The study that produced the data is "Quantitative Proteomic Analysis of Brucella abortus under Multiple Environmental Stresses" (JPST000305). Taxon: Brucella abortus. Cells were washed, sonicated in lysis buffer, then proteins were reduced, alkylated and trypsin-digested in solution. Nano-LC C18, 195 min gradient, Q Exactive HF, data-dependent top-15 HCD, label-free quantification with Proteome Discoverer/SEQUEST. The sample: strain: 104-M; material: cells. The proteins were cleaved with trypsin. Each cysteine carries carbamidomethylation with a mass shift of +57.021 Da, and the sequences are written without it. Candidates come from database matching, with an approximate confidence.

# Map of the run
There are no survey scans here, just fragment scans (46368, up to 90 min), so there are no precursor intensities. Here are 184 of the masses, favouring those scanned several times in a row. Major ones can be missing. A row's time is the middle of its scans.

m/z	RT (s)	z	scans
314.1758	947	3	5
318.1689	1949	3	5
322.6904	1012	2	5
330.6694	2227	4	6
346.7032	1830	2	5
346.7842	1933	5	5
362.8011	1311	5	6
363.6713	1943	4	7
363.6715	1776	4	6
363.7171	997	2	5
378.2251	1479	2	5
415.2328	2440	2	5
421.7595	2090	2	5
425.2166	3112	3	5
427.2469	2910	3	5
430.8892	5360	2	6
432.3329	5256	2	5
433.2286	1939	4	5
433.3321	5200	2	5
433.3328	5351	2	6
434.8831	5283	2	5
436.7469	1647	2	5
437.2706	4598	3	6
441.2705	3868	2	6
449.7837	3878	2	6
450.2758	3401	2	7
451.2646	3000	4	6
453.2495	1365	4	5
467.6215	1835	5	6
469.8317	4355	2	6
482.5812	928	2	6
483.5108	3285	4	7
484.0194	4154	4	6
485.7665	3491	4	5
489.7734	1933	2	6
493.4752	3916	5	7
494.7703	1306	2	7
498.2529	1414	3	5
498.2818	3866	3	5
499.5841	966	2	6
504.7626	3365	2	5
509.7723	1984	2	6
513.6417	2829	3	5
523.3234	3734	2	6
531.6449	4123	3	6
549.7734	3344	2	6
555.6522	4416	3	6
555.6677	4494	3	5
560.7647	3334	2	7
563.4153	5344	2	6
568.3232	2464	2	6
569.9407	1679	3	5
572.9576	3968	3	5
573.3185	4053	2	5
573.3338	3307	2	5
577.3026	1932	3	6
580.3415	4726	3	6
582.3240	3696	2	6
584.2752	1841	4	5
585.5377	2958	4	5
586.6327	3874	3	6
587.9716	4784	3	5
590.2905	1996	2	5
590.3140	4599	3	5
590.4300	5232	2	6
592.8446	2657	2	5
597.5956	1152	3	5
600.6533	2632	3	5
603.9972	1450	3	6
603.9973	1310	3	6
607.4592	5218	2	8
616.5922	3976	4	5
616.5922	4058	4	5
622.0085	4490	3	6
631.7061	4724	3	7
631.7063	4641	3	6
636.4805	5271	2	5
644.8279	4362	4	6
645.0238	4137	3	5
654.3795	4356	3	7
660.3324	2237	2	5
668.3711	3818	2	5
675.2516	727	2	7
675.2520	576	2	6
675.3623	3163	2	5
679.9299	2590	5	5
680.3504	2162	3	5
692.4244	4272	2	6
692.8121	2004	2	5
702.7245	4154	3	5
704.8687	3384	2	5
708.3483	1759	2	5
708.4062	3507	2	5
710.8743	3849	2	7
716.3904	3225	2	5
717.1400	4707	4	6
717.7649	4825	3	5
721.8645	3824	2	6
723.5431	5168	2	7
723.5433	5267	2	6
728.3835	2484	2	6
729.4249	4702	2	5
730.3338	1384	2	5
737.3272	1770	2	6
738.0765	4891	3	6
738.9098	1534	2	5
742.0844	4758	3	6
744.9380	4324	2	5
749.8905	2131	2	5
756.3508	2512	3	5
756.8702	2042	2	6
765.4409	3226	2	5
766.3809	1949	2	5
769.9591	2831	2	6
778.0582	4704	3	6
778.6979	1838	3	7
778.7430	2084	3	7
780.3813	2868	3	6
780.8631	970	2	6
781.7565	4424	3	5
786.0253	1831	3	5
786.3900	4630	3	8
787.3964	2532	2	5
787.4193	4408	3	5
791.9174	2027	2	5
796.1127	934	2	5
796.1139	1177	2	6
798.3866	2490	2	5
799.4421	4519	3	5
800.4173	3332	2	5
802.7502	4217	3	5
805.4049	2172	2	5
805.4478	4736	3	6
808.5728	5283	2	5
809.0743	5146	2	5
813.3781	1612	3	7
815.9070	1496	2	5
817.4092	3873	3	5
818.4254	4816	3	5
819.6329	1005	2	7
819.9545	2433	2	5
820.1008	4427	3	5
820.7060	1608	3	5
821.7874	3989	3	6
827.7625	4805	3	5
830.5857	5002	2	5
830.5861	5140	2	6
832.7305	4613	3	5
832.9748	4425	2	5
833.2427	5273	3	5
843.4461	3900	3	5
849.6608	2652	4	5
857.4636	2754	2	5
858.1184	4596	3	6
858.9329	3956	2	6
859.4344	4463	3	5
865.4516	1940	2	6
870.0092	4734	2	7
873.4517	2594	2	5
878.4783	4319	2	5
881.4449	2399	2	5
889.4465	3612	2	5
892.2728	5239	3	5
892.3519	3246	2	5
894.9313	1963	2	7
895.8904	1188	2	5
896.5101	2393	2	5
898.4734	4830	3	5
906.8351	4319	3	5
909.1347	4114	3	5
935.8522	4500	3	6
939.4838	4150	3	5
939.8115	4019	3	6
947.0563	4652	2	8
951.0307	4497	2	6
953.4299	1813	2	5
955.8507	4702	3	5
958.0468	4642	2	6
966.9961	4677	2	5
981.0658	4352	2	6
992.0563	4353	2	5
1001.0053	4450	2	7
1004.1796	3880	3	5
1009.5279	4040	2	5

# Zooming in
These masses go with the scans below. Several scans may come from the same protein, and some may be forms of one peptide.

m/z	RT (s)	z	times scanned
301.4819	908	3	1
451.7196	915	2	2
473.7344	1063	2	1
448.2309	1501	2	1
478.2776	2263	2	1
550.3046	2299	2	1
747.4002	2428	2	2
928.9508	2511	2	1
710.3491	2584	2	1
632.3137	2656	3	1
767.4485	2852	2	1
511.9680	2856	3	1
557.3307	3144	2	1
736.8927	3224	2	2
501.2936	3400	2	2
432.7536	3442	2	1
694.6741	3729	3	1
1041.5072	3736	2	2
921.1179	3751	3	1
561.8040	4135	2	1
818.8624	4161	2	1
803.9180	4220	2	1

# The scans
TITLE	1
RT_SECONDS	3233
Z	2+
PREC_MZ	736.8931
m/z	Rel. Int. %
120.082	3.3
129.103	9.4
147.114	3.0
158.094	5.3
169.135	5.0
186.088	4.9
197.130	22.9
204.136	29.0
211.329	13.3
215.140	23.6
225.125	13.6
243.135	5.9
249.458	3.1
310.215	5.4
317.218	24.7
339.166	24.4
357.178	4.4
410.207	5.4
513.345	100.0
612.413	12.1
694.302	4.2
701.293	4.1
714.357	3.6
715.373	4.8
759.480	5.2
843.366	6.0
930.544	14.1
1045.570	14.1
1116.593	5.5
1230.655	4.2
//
Candidate: ELNAN[Deamidated]GNFVPVIGK
Estimated confidence: 0.99
Also possible: -
Fragment annotation: 120.08 [immonium F], 129.10 [y1-H2O], 147.11 [y1], 158.09 [int(NA-CO)], 169.14 [int(VP-CO)], 186.09 [int(NA)], 197.13 [int(VP)], 204.14 [y2], 215.14 [a2], 225.13 [b2-H2O], 243.14 [b2], 310.22 [int(PVI)], 317.22 [y3], 339.17 [b3-H2O], 357.18 [b3], 410.21 [b4-H2O], 513.35 [y5], 612.41 [y6], 759.48 [y7], 843.37 [b8-H2O], 930.54 [y9], 1045.57 [y10], 1230.66 [y12]

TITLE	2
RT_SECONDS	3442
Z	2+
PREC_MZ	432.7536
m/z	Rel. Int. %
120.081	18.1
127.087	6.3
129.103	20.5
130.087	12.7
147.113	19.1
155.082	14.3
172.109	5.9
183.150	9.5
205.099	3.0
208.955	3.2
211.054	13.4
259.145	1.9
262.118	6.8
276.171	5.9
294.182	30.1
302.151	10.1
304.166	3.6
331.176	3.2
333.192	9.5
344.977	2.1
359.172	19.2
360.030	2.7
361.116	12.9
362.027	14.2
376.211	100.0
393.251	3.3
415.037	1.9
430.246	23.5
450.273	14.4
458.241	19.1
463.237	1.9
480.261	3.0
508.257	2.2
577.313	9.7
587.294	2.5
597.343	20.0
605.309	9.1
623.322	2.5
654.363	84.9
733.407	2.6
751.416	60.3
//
Candidate: LMNVFLK
Estimated confidence: 0.40
Also possible: -
Fragment annotation: 120.08 [immonium F], 129.10 [y1-H2O], 130.09 [y1-NH3], 147.11 [y1], 331.18 [a3], 359.17 [b3], 376.21 [y6(2+)], 430.25 [a4], 458.24 [b4], 577.31 [a5], 587.29 [b5-H2O], 605.31 [b5], 751.42 [y6]

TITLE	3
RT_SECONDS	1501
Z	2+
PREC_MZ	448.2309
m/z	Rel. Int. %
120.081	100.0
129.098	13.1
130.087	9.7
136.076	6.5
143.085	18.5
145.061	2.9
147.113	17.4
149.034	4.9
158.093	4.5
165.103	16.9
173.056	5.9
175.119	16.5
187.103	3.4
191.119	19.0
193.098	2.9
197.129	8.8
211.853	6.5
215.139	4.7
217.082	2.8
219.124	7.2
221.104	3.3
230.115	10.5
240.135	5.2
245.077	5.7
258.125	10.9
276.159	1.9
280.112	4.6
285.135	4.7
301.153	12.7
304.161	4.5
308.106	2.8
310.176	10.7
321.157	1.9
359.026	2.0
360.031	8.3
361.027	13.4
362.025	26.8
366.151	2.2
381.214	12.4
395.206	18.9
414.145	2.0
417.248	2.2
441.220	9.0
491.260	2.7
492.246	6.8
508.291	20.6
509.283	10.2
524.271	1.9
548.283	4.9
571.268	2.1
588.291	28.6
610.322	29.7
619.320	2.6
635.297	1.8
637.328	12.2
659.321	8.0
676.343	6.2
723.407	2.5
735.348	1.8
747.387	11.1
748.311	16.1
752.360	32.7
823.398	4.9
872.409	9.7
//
Candidate: DGLTQAYK
Estimated confidence: 0.99
Also possible: -
Fragment annotation: 130.09 [y1-NH3], 136.08 [immonium Y], 145.06 [a2], 147.11 [y1], 173.06 [b2], 310.18 [y2], 381.21 [y3], 491.26 [y4-H2O], 492.25 [y4-NH3], 610.32 [y5], 723.41 [y6]
Looks chimeric with: AADELGYR, charge 2, m/z 447.72; its peaks: 175.12 [y1], 395.21 [y3], 508.29 [y4], 752.36 [y6], 823.40 [y7]

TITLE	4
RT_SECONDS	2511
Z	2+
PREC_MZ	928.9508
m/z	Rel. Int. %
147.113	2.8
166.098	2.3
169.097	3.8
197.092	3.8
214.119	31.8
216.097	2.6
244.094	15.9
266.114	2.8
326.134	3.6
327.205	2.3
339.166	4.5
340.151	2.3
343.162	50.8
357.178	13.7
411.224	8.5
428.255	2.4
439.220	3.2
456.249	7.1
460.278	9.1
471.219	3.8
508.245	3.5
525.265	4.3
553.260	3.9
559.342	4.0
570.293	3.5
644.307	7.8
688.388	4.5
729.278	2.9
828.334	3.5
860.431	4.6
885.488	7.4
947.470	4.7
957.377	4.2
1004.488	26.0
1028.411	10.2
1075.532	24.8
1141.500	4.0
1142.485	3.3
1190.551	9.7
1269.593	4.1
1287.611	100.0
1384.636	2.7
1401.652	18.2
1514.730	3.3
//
Candidate: VNELNPDAGSGDEVEAIK
Estimated confidence: 0.99
Also possible: -
Fragment annotation: 147.11 [y1], 197.09 [b2-NH3], 214.12 [b2], 216.10 [int(AGS)], 244.09 [int(NE)], 326.13 [b3-NH3], 339.17 [int(NEL-H2O)], 343.16 [b3], 357.18 [int(NEL)], 439.22 [b4-NH3], 456.25 [b4], 460.28 [y4], 471.22 [int(NELN)], 553.26 [b5-NH3], 559.34 [y5], 570.29 [b5], 644.31 [y13(2+)], 688.39 [y6], 860.43 [y8], 947.47 [y9], 1004.49 [y10], 1075.53 [y11], 1190.55 [y12], 1269.59 [y13-H2O], 1287.61 [y13], 1384.64 [y14-NH3], 1401.65 [y14], 1514.73 [y15]

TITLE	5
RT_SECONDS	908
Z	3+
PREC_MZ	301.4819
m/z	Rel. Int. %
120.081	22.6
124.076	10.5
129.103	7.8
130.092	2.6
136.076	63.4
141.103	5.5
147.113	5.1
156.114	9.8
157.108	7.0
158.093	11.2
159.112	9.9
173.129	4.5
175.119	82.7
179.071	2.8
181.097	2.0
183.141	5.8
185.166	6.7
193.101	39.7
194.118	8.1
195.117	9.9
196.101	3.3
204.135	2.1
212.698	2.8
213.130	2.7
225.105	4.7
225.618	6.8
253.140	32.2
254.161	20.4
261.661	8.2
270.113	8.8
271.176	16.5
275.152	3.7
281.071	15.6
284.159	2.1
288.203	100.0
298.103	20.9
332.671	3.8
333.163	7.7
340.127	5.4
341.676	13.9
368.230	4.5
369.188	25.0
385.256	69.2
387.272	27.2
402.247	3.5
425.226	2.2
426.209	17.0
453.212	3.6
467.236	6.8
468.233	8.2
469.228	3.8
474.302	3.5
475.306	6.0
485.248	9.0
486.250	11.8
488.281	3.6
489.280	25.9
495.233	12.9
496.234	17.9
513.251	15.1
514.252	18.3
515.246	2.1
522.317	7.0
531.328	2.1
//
Candidate: GYCHPIR
Estimated confidence: 0.99
Also possible: -
Fragment annotation: 136.08 [immonium Y], 157.11 [y1-H2O], 158.09 [y1-NH3], 175.12 [y1], 261.66 [y4(2+)], 271.18 [y2-NH3], 288.20 [y2], 333.16 [y5-NH3(2+)], 341.68 [y5(2+)], 368.23 [y3-NH3], 385.26 [y3], 522.32 [y4]
Looks chimeric with: RPDGSVIR, charge 3, m/z 300.51; its peaks: 254.16 [b2], 369.19 [b3], 387.27 [y3], 426.21 [b4], 474.30 [y4], 531.33 [y5]

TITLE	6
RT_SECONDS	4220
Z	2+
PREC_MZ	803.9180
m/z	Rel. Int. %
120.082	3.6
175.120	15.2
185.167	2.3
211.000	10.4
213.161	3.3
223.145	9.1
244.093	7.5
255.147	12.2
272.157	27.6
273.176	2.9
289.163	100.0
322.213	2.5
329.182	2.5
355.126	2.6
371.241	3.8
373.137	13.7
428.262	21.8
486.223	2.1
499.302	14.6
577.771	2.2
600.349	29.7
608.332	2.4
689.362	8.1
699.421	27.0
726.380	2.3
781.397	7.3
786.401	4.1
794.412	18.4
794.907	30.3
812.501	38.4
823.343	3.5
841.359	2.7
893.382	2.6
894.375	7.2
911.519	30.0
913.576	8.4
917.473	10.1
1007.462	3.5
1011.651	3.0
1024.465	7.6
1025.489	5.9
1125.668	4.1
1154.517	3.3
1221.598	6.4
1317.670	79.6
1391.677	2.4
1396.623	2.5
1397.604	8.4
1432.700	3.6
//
Candidate: no confident match
Several fragments fit a peptide of similar m/z: FTGANDYAAIEGADVVIVTAGVPR, charge 3, m/z 802.75; its peaks: 175.12 [y1], 371.24 [y3], 428.26 [y4], 499.30 [y5], 600.35 [y6], 812.50 [y8], 1125.67 [y11]

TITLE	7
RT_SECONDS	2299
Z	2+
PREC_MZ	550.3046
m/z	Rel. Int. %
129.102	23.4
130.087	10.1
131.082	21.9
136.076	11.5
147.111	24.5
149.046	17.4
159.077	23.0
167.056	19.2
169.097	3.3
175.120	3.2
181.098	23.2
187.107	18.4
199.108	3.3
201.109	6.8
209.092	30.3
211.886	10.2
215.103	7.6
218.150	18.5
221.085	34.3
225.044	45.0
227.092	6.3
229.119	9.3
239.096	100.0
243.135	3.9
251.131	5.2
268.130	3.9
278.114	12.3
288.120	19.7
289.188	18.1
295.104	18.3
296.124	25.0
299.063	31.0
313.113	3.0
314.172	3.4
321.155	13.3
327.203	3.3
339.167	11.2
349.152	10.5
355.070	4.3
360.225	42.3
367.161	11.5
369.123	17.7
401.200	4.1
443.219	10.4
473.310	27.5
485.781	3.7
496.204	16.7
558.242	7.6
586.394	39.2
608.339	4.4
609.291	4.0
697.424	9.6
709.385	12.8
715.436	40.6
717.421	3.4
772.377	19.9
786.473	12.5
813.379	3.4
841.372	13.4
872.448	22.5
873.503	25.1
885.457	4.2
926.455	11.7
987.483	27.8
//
Candidate: EPSAELIAAAK
Estimated confidence: 0.99
Also possible: -
Fragment annotation: 129.10 [y1-H2O], 130.09 [y1-NH3], 147.11 [y1], 199.11 [a2], 209.09 [b2-H2O], 218.15 [y2], 288.12 [int(SAE)], 289.19 [y3], 296.12 [b3-H2O], 314.17 [int(AEL)], 327.20 [int(IAAA)], 360.23 [y4], 367.16 [b4-H2O], 473.31 [y5], 485.78 [y10(2+)], 496.20 [b5-H2O], 586.39 [y6], 609.29 [b6-H2O], 697.42 [y7-H2O], 715.44 [y7], 786.47 [y8], 873.50 [y9]

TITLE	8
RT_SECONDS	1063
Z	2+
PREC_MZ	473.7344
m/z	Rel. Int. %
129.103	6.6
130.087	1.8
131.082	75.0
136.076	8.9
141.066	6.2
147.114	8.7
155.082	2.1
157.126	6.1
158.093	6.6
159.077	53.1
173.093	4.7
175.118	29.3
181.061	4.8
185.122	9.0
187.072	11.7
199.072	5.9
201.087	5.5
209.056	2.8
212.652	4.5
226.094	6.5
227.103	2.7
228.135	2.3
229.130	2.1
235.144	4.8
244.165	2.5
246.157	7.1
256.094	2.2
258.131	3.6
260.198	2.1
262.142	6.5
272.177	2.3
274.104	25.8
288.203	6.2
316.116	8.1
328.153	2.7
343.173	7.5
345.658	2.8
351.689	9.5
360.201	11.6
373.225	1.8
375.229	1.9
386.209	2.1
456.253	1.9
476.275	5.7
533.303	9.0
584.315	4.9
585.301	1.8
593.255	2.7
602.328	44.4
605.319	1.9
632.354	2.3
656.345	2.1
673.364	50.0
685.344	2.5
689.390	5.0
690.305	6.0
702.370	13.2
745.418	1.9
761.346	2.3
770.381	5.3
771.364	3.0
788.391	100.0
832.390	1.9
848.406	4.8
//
Candidate: SADAELNAR
Estimated confidence: 0.99
Also possible: -
Fragment annotation: 131.08 [a2], 141.07 [b2-H2O], 158.09 [y1-NH3], 159.08 [b2], 173.09 [int(AE-CO)], 175.12 [y1], 187.07 [int(AD)], 201.09 [int(AE)], 228.14 [int(LN)], 229.13 [y2-NH3], 246.16 [y2], 256.09 [b3-H2O], 274.10 [b3], 316.12 [int(DAE)], 343.17 [y3-NH3], 360.20 [y3], 584.32 [y5-H2O], 585.30 [y5-NH3], 602.33 [y5], 656.35 [y6-NH3], 673.36 [y6], 770.38 [y7-H2O], 771.36 [y7-NH3], 788.39 [y7]

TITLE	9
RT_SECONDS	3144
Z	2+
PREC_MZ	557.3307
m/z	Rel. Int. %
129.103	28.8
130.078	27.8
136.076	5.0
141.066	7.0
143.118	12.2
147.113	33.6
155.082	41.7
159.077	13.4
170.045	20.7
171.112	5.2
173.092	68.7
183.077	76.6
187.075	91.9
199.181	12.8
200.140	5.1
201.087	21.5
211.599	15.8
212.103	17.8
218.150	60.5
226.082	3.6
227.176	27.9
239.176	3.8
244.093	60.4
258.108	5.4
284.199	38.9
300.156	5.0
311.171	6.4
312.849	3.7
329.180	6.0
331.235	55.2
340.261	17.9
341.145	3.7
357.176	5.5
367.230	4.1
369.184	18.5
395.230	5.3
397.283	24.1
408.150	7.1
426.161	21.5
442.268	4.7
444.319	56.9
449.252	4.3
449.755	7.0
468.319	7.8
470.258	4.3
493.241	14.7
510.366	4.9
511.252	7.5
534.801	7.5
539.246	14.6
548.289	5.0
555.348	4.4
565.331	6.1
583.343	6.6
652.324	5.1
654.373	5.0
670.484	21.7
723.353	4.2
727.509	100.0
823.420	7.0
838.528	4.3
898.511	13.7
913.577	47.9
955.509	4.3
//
Candidate: EAGEGIILLAK
Estimated confidence: 0.99
Also possible: -
Fragment annotation: 129.10 [y1-H2O], 143.12 [int(GI-CO)], 147.11 [y1], 171.11 [int(GI)], 173.09 [a2], 183.08 [b2-H2O], 199.18 [int(II-CO)], 200.14 [y2-H2O], 201.09 [b2], 218.15 [y2], 226.08 [int(GEG-H2O)], 227.18 [int(II)], 244.09 [int(GEG)], 258.11 [b3], 284.20 [int(GII)], 300.16 [int(EGI)], 331.24 [y3], 340.26 [int(IIL)], 357.18 [int(GEGI)], 397.28 [int(GIIL)], 426.16 [b5-H2O], 444.32 [y4], 539.25 [b6-H2O], 670.48 [y6], 727.51 [y7], 913.58 [y9]

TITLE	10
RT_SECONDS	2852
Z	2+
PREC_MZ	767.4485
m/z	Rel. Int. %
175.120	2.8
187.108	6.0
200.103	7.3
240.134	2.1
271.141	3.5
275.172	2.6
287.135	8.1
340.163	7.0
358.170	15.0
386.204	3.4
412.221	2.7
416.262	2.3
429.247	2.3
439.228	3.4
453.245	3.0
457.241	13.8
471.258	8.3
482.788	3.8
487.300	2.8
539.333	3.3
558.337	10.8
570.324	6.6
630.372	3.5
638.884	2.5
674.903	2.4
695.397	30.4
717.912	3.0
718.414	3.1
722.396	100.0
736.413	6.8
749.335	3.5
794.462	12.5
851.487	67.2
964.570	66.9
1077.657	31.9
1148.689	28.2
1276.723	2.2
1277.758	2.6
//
Candidate: VSAQAILGVHAAGIAR
Estimated confidence: 0.99
Also possible: -
Fragment annotation: 175.12 [y1], 187.11 [b2], 200.10 [int(AQ)], 240.13 [b3-H2O], 271.14 [int(AQA)], 287.14 [int(SAQ)], 358.17 [int(SAQA)], 386.20 [b4], 416.26 [y4], 429.25 [a5], 439.23 [b5-H2O], 457.24 [b5], 482.79 [y10(2+)], 487.30 [y5], 539.33 [y11(2+)], 558.34 [y6], 570.32 [b6], 630.37 [y13-NH3(2+)], 638.88 [y13(2+)], 695.40 [y7], 717.91 [y15(2+)], 718.41 [y15(2+) 13C], 794.46 [y8], 851.49 [y9], 964.57 [y10], 1077.66 [y11], 1148.69 [y12]

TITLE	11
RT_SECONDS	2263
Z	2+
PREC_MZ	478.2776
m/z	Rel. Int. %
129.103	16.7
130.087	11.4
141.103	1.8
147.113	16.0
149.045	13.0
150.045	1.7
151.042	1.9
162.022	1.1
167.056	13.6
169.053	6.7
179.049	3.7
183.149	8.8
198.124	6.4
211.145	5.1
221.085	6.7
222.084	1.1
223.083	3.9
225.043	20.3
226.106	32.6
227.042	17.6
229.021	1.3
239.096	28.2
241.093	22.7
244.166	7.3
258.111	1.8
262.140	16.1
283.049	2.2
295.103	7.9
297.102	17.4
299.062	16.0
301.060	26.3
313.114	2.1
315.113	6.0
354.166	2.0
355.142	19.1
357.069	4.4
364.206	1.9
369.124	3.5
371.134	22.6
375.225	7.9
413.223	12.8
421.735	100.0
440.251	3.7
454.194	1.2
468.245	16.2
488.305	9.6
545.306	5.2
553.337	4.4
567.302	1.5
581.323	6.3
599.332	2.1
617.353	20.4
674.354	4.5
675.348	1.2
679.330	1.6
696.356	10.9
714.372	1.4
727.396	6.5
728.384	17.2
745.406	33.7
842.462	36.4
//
Candidate: IPQELLDK
Estimated confidence: 0.99
Also possible: -
Fragment annotation: 129.10 [y1-H2O], 130.09 [y1-NH3], 147.11 [y1], 183.15 [a2], 211.15 [b2], 262.14 [y2], 364.21 [y6-H2O(2+)], 375.23 [y3], 413.22 [y7-NH3(2+)], 421.74 [y7(2+)], 440.25 [a4], 468.25 [b4], 488.31 [y4], 553.34 [a5], 581.32 [b5], 599.33 [y5-H2O], 617.35 [y5], 696.36 [int(PQELLD)], 727.40 [y6-H2O], 728.38 [y6-NH3], 745.41 [y6], 842.46 [y7]

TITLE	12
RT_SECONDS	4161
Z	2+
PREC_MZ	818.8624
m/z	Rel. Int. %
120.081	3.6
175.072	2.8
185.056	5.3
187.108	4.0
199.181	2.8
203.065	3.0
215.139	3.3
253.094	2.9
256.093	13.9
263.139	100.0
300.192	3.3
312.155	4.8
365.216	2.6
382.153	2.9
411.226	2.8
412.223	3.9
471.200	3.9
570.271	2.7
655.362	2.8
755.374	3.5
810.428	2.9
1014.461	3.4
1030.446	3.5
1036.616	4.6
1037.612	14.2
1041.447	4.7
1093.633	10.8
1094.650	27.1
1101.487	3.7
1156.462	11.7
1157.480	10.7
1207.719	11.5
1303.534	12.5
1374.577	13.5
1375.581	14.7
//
Candidate: DSASSEDIVHDFAPF
Estimated confidence: 0.85
Also possible: -
Fragment annotation: 120.08 [immonium F], 175.07 [a2], 185.06 [b2-H2O], 203.07 [b2], 253.09 [int(HD)], 256.09 [b3-H2O], 263.14 [y2], 471.20 [int(HDFA)], 1041.45 [b10], 1156.46 [b11], 1303.53 [b12], 1374.58 [b13], 1375.58 [b13 13C]

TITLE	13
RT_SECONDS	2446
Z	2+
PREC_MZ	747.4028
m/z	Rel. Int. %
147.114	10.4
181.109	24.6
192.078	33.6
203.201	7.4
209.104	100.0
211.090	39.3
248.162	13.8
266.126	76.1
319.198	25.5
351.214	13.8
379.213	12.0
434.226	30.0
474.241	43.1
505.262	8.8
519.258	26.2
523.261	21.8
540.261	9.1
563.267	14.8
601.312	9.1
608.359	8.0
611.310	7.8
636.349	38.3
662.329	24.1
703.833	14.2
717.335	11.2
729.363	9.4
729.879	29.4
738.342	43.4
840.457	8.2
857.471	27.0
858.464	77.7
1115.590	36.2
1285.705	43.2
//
Candidate: unknown
Several fragments fit a peptide of similar m/z: AHGISGIPVVENATK, charge 2, m/z 746.91; its peaks: 147.11 [y1], 209.10 [b2], 248.16 [y2], 266.13 [b3], 319.20 [y3], 523.26 [b6], 636.35 [b7], 857.47 [y8]

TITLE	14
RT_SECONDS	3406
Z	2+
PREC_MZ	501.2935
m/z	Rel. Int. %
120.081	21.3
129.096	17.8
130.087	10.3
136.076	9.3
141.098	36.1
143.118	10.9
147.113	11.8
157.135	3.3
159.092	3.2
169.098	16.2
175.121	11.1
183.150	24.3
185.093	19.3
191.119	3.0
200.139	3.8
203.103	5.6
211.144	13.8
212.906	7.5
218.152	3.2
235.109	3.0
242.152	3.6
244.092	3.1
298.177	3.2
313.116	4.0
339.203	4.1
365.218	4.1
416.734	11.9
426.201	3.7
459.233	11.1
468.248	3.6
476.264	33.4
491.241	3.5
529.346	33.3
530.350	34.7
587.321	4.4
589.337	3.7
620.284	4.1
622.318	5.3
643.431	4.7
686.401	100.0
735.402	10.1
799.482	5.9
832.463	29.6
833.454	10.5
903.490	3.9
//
Candidate: TTIPLPFGR
Estimated confidence: 0.99
Also possible: -
Fragment annotation: 120.08 [immonium F], 175.12 [y1], 185.09 [b2-H2O], 203.10 [b2], 298.18 [b3-H2O], 459.23 [y4-NH3], 476.26 [y4], 589.34 [y5], 686.40 [y6], 799.48 [y7]

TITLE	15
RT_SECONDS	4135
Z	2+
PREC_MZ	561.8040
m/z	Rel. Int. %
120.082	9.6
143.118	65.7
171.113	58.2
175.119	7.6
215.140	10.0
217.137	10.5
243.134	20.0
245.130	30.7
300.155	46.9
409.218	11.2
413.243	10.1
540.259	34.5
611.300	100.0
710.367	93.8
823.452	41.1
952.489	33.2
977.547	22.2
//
Candidate: GLELVAMFSR
Estimated confidence: 0.99
Also possible: -
Fragment annotation: 120.08 [immonium F], 143.12 [a2], 171.11 [b2], 175.12 [y1], 215.14 [int(LE-CO)], 243.13 [int(LE)], 300.16 [b3], 409.22 [y3], 413.24 [b4], 540.26 [y4], 611.30 [y5], 710.37 [y6], 823.45 [y7], 952.49 [y8]

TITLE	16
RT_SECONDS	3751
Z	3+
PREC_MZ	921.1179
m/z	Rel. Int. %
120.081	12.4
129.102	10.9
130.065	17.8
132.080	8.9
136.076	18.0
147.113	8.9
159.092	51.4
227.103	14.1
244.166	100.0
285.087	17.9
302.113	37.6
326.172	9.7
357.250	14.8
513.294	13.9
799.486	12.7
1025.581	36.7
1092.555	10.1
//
Candidate: WDYNSLADRDTLN[Deamidated]GNPEVETIIPK
Estimated confidence: 0.55
Also possible: WDYNSLADRDTLNGN[Deamidated]PEVETIIPK (prob. 0.25); WDYN[Deamidated]SLADRDTLNGNPEVETIIPK (prob. 0.10)
Fragment annotation (first sequence): 129.10 [y1-H2O], 136.08 [immonium Y], 147.11 [y1], 159.09 [immonium W], 227.10 [int(PE)], 244.17 [y2], 302.11 [b2], 326.17 [int(PEV)], 357.25 [y3], 513.29 [y9(2+)], 799.49 [y7], 1025.58 [y9]

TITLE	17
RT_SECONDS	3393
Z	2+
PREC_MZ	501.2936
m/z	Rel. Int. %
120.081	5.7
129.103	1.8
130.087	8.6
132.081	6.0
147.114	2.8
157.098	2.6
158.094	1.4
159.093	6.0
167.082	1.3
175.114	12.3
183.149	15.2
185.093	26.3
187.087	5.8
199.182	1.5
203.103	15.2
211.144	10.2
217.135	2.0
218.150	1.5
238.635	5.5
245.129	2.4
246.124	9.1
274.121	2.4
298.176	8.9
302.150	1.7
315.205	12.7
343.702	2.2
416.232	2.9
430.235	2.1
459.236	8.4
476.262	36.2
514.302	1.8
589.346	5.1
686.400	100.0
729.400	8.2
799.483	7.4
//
Same precursor as scan 14 and at about the same time. The peaks in common include scan 14's b2, y4, y5, y6 and y7.
Candidate: TTIPLPFGR
Estimated confidence: 0.99
Also possible: -
Fragment annotation: 120.08 [immonium F], 158.09 [y1-NH3], 183.15 [int(IP-CO)], 185.09 [b2-H2O], 203.10 [b2], 211.14 [int(IP)], 217.14 [int(PF-CO)], 238.64 [y4(2+)], 245.13 [int(PF)], 298.18 [b3-H2O], 302.15 [int(PFG)], 343.70 [y6(2+)], 459.24 [y4-NH3], 476.26 [y4], 589.35 [y5], 686.40 [y6], 799.48 [y7]

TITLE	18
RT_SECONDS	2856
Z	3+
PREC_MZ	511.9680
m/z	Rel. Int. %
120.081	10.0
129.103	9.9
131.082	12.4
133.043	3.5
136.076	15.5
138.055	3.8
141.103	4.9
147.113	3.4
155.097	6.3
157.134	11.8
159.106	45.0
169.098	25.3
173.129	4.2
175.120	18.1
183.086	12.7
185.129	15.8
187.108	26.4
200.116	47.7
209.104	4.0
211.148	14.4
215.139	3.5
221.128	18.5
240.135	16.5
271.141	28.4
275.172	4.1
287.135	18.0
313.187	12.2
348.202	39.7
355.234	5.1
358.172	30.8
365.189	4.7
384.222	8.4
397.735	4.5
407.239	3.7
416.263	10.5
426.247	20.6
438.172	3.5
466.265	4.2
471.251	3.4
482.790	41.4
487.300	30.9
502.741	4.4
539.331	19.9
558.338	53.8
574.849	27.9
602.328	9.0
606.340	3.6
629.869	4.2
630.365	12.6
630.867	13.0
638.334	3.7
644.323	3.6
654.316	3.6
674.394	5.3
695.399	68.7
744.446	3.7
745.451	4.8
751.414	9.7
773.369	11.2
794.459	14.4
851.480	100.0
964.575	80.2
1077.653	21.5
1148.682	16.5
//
Same neutral mass as scan 10, in a different charge state and at about the same time. Recurring here: scan 10's y7, y8, y9, y10, y10(2+), y11, y11(2+) and y12.
Candidate: VSAQAILGVHAAGIAR
Estimated confidence: 0.99
Also possible: -
Fragment annotation: 157.13 [int(AI-CO)], 169.10 [b2-H2O], 175.12 [y1], 185.13 [int(AI)], 187.11 [b2], 209.10 [int(HA)], 240.14 [b3-H2O], 271.14 [int(AQA)], 287.14 [int(SAQ)], 313.19 [int(QAI)], 348.20 [y7(2+)], 355.23 [int(AILG)], 358.17 [int(SAQA)], 384.22 [int(AQAI)], 397.74 [y8(2+)], 407.24 [int(LGVH)], 416.26 [y4], 426.25 [y9(2+)], 482.79 [y10(2+)], 487.30 [y5], 539.33 [y11(2+)], 558.34 [y6], 574.85 [y12(2+)], 630.37 [y13-NH3(2+)], 630.87 [y13-NH3(2+) 13C], 674.39 [y14(2+)], 695.40 [y7], 794.46 [y8], 851.48 [y9], 964.58 [y10], 1077.65 [y11], 1148.68 [y12]

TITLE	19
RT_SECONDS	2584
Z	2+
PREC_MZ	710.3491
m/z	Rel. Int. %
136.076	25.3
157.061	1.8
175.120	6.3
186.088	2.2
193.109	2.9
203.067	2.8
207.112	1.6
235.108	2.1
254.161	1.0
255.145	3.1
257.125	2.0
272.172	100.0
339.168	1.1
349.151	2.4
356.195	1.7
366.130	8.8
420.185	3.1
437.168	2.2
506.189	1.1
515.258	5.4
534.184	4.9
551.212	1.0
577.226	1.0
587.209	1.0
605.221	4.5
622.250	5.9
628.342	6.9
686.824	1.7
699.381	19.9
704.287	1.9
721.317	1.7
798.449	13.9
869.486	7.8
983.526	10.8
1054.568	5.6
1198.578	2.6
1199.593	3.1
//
Candidate: SDYANAVALAGDPR
Estimated confidence: 0.99
Also possible: -
Fragment annotation: 136.08 [immonium Y], 175.12 [y1], 186.09 [int(AN)], 203.07 [b2], 207.11 [int(YA-CO)], 235.11 [int(YA)], 254.16 [y2-H2O], 255.15 [y2-NH3], 257.13 [int(ANA)], 272.17 [y2], 349.15 [int(YAN)], 356.20 [int(ANAV)], 366.13 [b3], 437.17 [b4], 515.26 [y5], 534.18 [b5-NH3], 551.21 [b5], 605.22 [b6-NH3], 622.25 [b6], 628.34 [y6], 699.38 [y7], 704.29 [b7-NH3], 721.32 [b7], 798.45 [y8], 869.49 [y9], 983.53 [y10], 1054.57 [y11]

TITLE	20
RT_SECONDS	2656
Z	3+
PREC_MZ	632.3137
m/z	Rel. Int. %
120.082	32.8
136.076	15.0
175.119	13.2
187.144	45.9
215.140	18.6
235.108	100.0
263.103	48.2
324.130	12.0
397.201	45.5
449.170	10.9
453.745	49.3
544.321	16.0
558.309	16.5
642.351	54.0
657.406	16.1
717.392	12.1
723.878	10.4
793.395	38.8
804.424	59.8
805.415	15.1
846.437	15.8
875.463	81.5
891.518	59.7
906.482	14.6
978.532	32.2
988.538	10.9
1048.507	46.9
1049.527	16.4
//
Candidate: DFADYPAHSPHLGAIAGR
Estimated confidence: 0.99
Also possible: -
Fragment annotation: 120.08 [immonium F], 136.08 [immonium Y], 175.12 [y1], 235.11 [a2], 263.10 [b2], 449.17 [b4], 544.32 [y6], 558.31 [y11(2+)], 642.35 [y13(2+)], 657.41 [y7], 723.88 [y14(2+)], 891.52 [y9]

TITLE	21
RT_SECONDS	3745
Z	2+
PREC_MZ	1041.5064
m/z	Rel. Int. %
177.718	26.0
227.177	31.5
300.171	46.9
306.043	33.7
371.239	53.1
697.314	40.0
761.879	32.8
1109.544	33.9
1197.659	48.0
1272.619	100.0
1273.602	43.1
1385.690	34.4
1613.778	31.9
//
Candidate: LWMEHIYSDEGQLGYLK
Estimated confidence: 0.90
Also possible: -
Fragment annotation: 300.17 [b2], 697.31 [b5], 761.88 [y13(2+)], 1109.54 [y10], 1272.62 [y11], 1385.69 [y12]

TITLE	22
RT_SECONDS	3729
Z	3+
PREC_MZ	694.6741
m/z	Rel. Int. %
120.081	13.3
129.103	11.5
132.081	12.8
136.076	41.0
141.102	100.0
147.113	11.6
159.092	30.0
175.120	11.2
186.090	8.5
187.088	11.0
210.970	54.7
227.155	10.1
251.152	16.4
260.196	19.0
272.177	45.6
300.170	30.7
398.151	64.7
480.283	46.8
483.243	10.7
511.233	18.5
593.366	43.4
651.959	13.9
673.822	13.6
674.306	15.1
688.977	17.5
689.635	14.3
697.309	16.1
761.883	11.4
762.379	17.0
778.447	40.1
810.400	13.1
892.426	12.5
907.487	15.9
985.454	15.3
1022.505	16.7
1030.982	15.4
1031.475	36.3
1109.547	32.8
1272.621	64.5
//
Same neutral mass as scan 21, in a different charge state and at about the same time. Shared peaks include scan 21's b2, b5, y10, y11 and y13(2+).
Candidate: LWMEHIYSDEGQLGYLK
Estimated confidence: 0.99
Also possible: -
Fragment annotation: 129.10 [y1-H2O], 136.08 [immonium Y], 147.11 [y1], 159.09 [immonium W], 251.15 [int(HI)], 260.20 [y2], 272.18 [a2], 300.17 [b2], 398.15 [int(MEH)], 480.28 [y4], 511.23 [int(MEHI)], 593.37 [y5], 697.31 [b5], 761.88 [y13(2+)], 762.38 [y13(2+) 13C], 778.45 [y7], 810.40 [b6], 907.49 [y8], 1022.51 [y9], 1109.55 [y10], 1272.62 [y11]

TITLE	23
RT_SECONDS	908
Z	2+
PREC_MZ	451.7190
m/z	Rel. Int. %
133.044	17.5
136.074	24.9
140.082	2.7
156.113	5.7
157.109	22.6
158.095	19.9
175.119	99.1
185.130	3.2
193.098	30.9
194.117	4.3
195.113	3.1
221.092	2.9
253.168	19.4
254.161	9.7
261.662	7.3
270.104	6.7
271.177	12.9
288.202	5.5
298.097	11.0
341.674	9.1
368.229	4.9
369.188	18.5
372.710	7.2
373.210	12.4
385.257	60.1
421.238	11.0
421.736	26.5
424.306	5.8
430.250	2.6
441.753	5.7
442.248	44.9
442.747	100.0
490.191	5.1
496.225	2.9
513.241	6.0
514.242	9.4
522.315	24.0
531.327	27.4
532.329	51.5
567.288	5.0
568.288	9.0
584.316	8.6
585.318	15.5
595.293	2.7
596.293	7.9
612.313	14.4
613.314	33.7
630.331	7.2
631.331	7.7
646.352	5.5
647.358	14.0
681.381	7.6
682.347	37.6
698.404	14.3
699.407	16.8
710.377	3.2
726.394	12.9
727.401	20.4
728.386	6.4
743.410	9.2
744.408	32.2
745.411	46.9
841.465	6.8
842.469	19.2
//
Same neutral mass as scan 5, in a different charge state and at about the same time. Shared peaks include scan 5's y1, y2, y3, y4, y4(2+) and y5(2+).
Candidate: GYCHPIR
Estimated confidence: 0.99
Also possible: -
Fragment annotation: 133.04 [immonium C(cam)], 136.07 [immonium Y], 157.11 [y1-H2O], 158.10 [y1-NH3], 175.12 [y1], 193.10 [a2], 221.09 [b2], 261.66 [y4(2+)], 271.18 [y2-NH3], 288.20 [y2], 341.67 [y5(2+)], 368.23 [y3-NH3], 385.26 [y3], 522.32 [y4], 682.35 [y5]
Looks chimeric with: RPDGSVIR, charge 2, m/z 450.26; its peaks: 254.16 [b2], 369.19 [b3], 513.24 [b5], 531.33 [y5], 612.31 [b6], 646.35 [y6], 743.41 [y7]

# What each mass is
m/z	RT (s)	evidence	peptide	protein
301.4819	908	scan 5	GYCHPIR	ABC transporter, periplasmic substrate-binding protein (Q579X1)
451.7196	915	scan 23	GYCHPIR	ABC transporter, periplasmic substrate-binding protein (Q579X1)
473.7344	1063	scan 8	SADAELNAR	DUF374 domain-containing protein (Q579N1)
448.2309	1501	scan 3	DGLTQAYK	ABC transporter, periplasmic substrate-binding protein (Q579X1)
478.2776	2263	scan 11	IPQELLDK	ABC transporter, periplasmic substrate-binding protein (Q579X1)
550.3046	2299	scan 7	EPSAELIAAAK	ABC transporter, periplasmic substrate-binding protein (Q579X1)
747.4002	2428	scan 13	unknown	-
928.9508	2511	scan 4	VNELNPDAGSGDEVEAIK	ABC transporter, periplasmic substrate-binding protein (Q579X1)
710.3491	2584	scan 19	SDYANAVALAGDPR	ABC transporter, periplasmic substrate-binding protein (Q579X1)
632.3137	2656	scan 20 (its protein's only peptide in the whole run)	DFADYPAHSPHLGAIAGR	galM (rests on one peptide)
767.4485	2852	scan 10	VSAQAILGVHAAGIAR	ABC transporter, periplasmic substrate-binding protein (Q579X1)
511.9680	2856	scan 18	VSAQAILGVHAAGIAR	ABC transporter, periplasmic substrate-binding protein (Q579X1)
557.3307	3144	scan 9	EAGEGIILLAK	DUF374 domain-containing protein (Q579N1)
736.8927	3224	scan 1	ELNAN[Deamidated]GNFVPVIGK	ABC transporter, periplasmic substrate-binding protein (Q579X1)
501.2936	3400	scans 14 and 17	TTIPLPFGR	DUF374 domain-containing protein (Q579N1)
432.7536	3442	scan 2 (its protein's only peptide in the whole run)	LMNVFLK (only a guess)	C3 of Bos taurus, a contaminant, if the peptide is right (rests on one peptide)
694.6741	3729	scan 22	LWMEHIYSDEGQLGYLK	ABC transporter, periplasmic substrate-binding protein (Q579X1)
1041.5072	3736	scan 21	LWMEHIYSDEGQLGYLK	ABC transporter, periplasmic substrate-binding protein (Q579X1)
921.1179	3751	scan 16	WDYNSLADRDTLN[Deamidated]GNPEVETIIPK (uncertain)	ABC transporter, periplasmic substrate-binding protein (Q579X1)
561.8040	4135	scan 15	GLELVAMFSR	DUF374 domain-containing protein (Q579N1)
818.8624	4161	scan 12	DSASSEDIVHDFAPF	DUF374 domain-containing protein (Q579N1)
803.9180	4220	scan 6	unknown	-

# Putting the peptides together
- Scans 1, 3, 4, 5, 7, 10, 11, 16, 18, 19, 21, 22 and 23: 10 peptides of ABC transporter, periplasmic substrate-binding protein (BruAb2_0113, Q579X1). These scans cover residues 26-36, 68-85, 112-119, 167-196, 214-227, 242-265, 289-312 and 322-329 of its 367 residues.
- Scans 8, 9, 12, 14, 15 and 17: 5 peptides of DUF374 domain-containing protein (BruAb2_0210, Q579N1). These scans cover residues 50-64, 83-101, 157-167 and 193-201 of its 247 residues.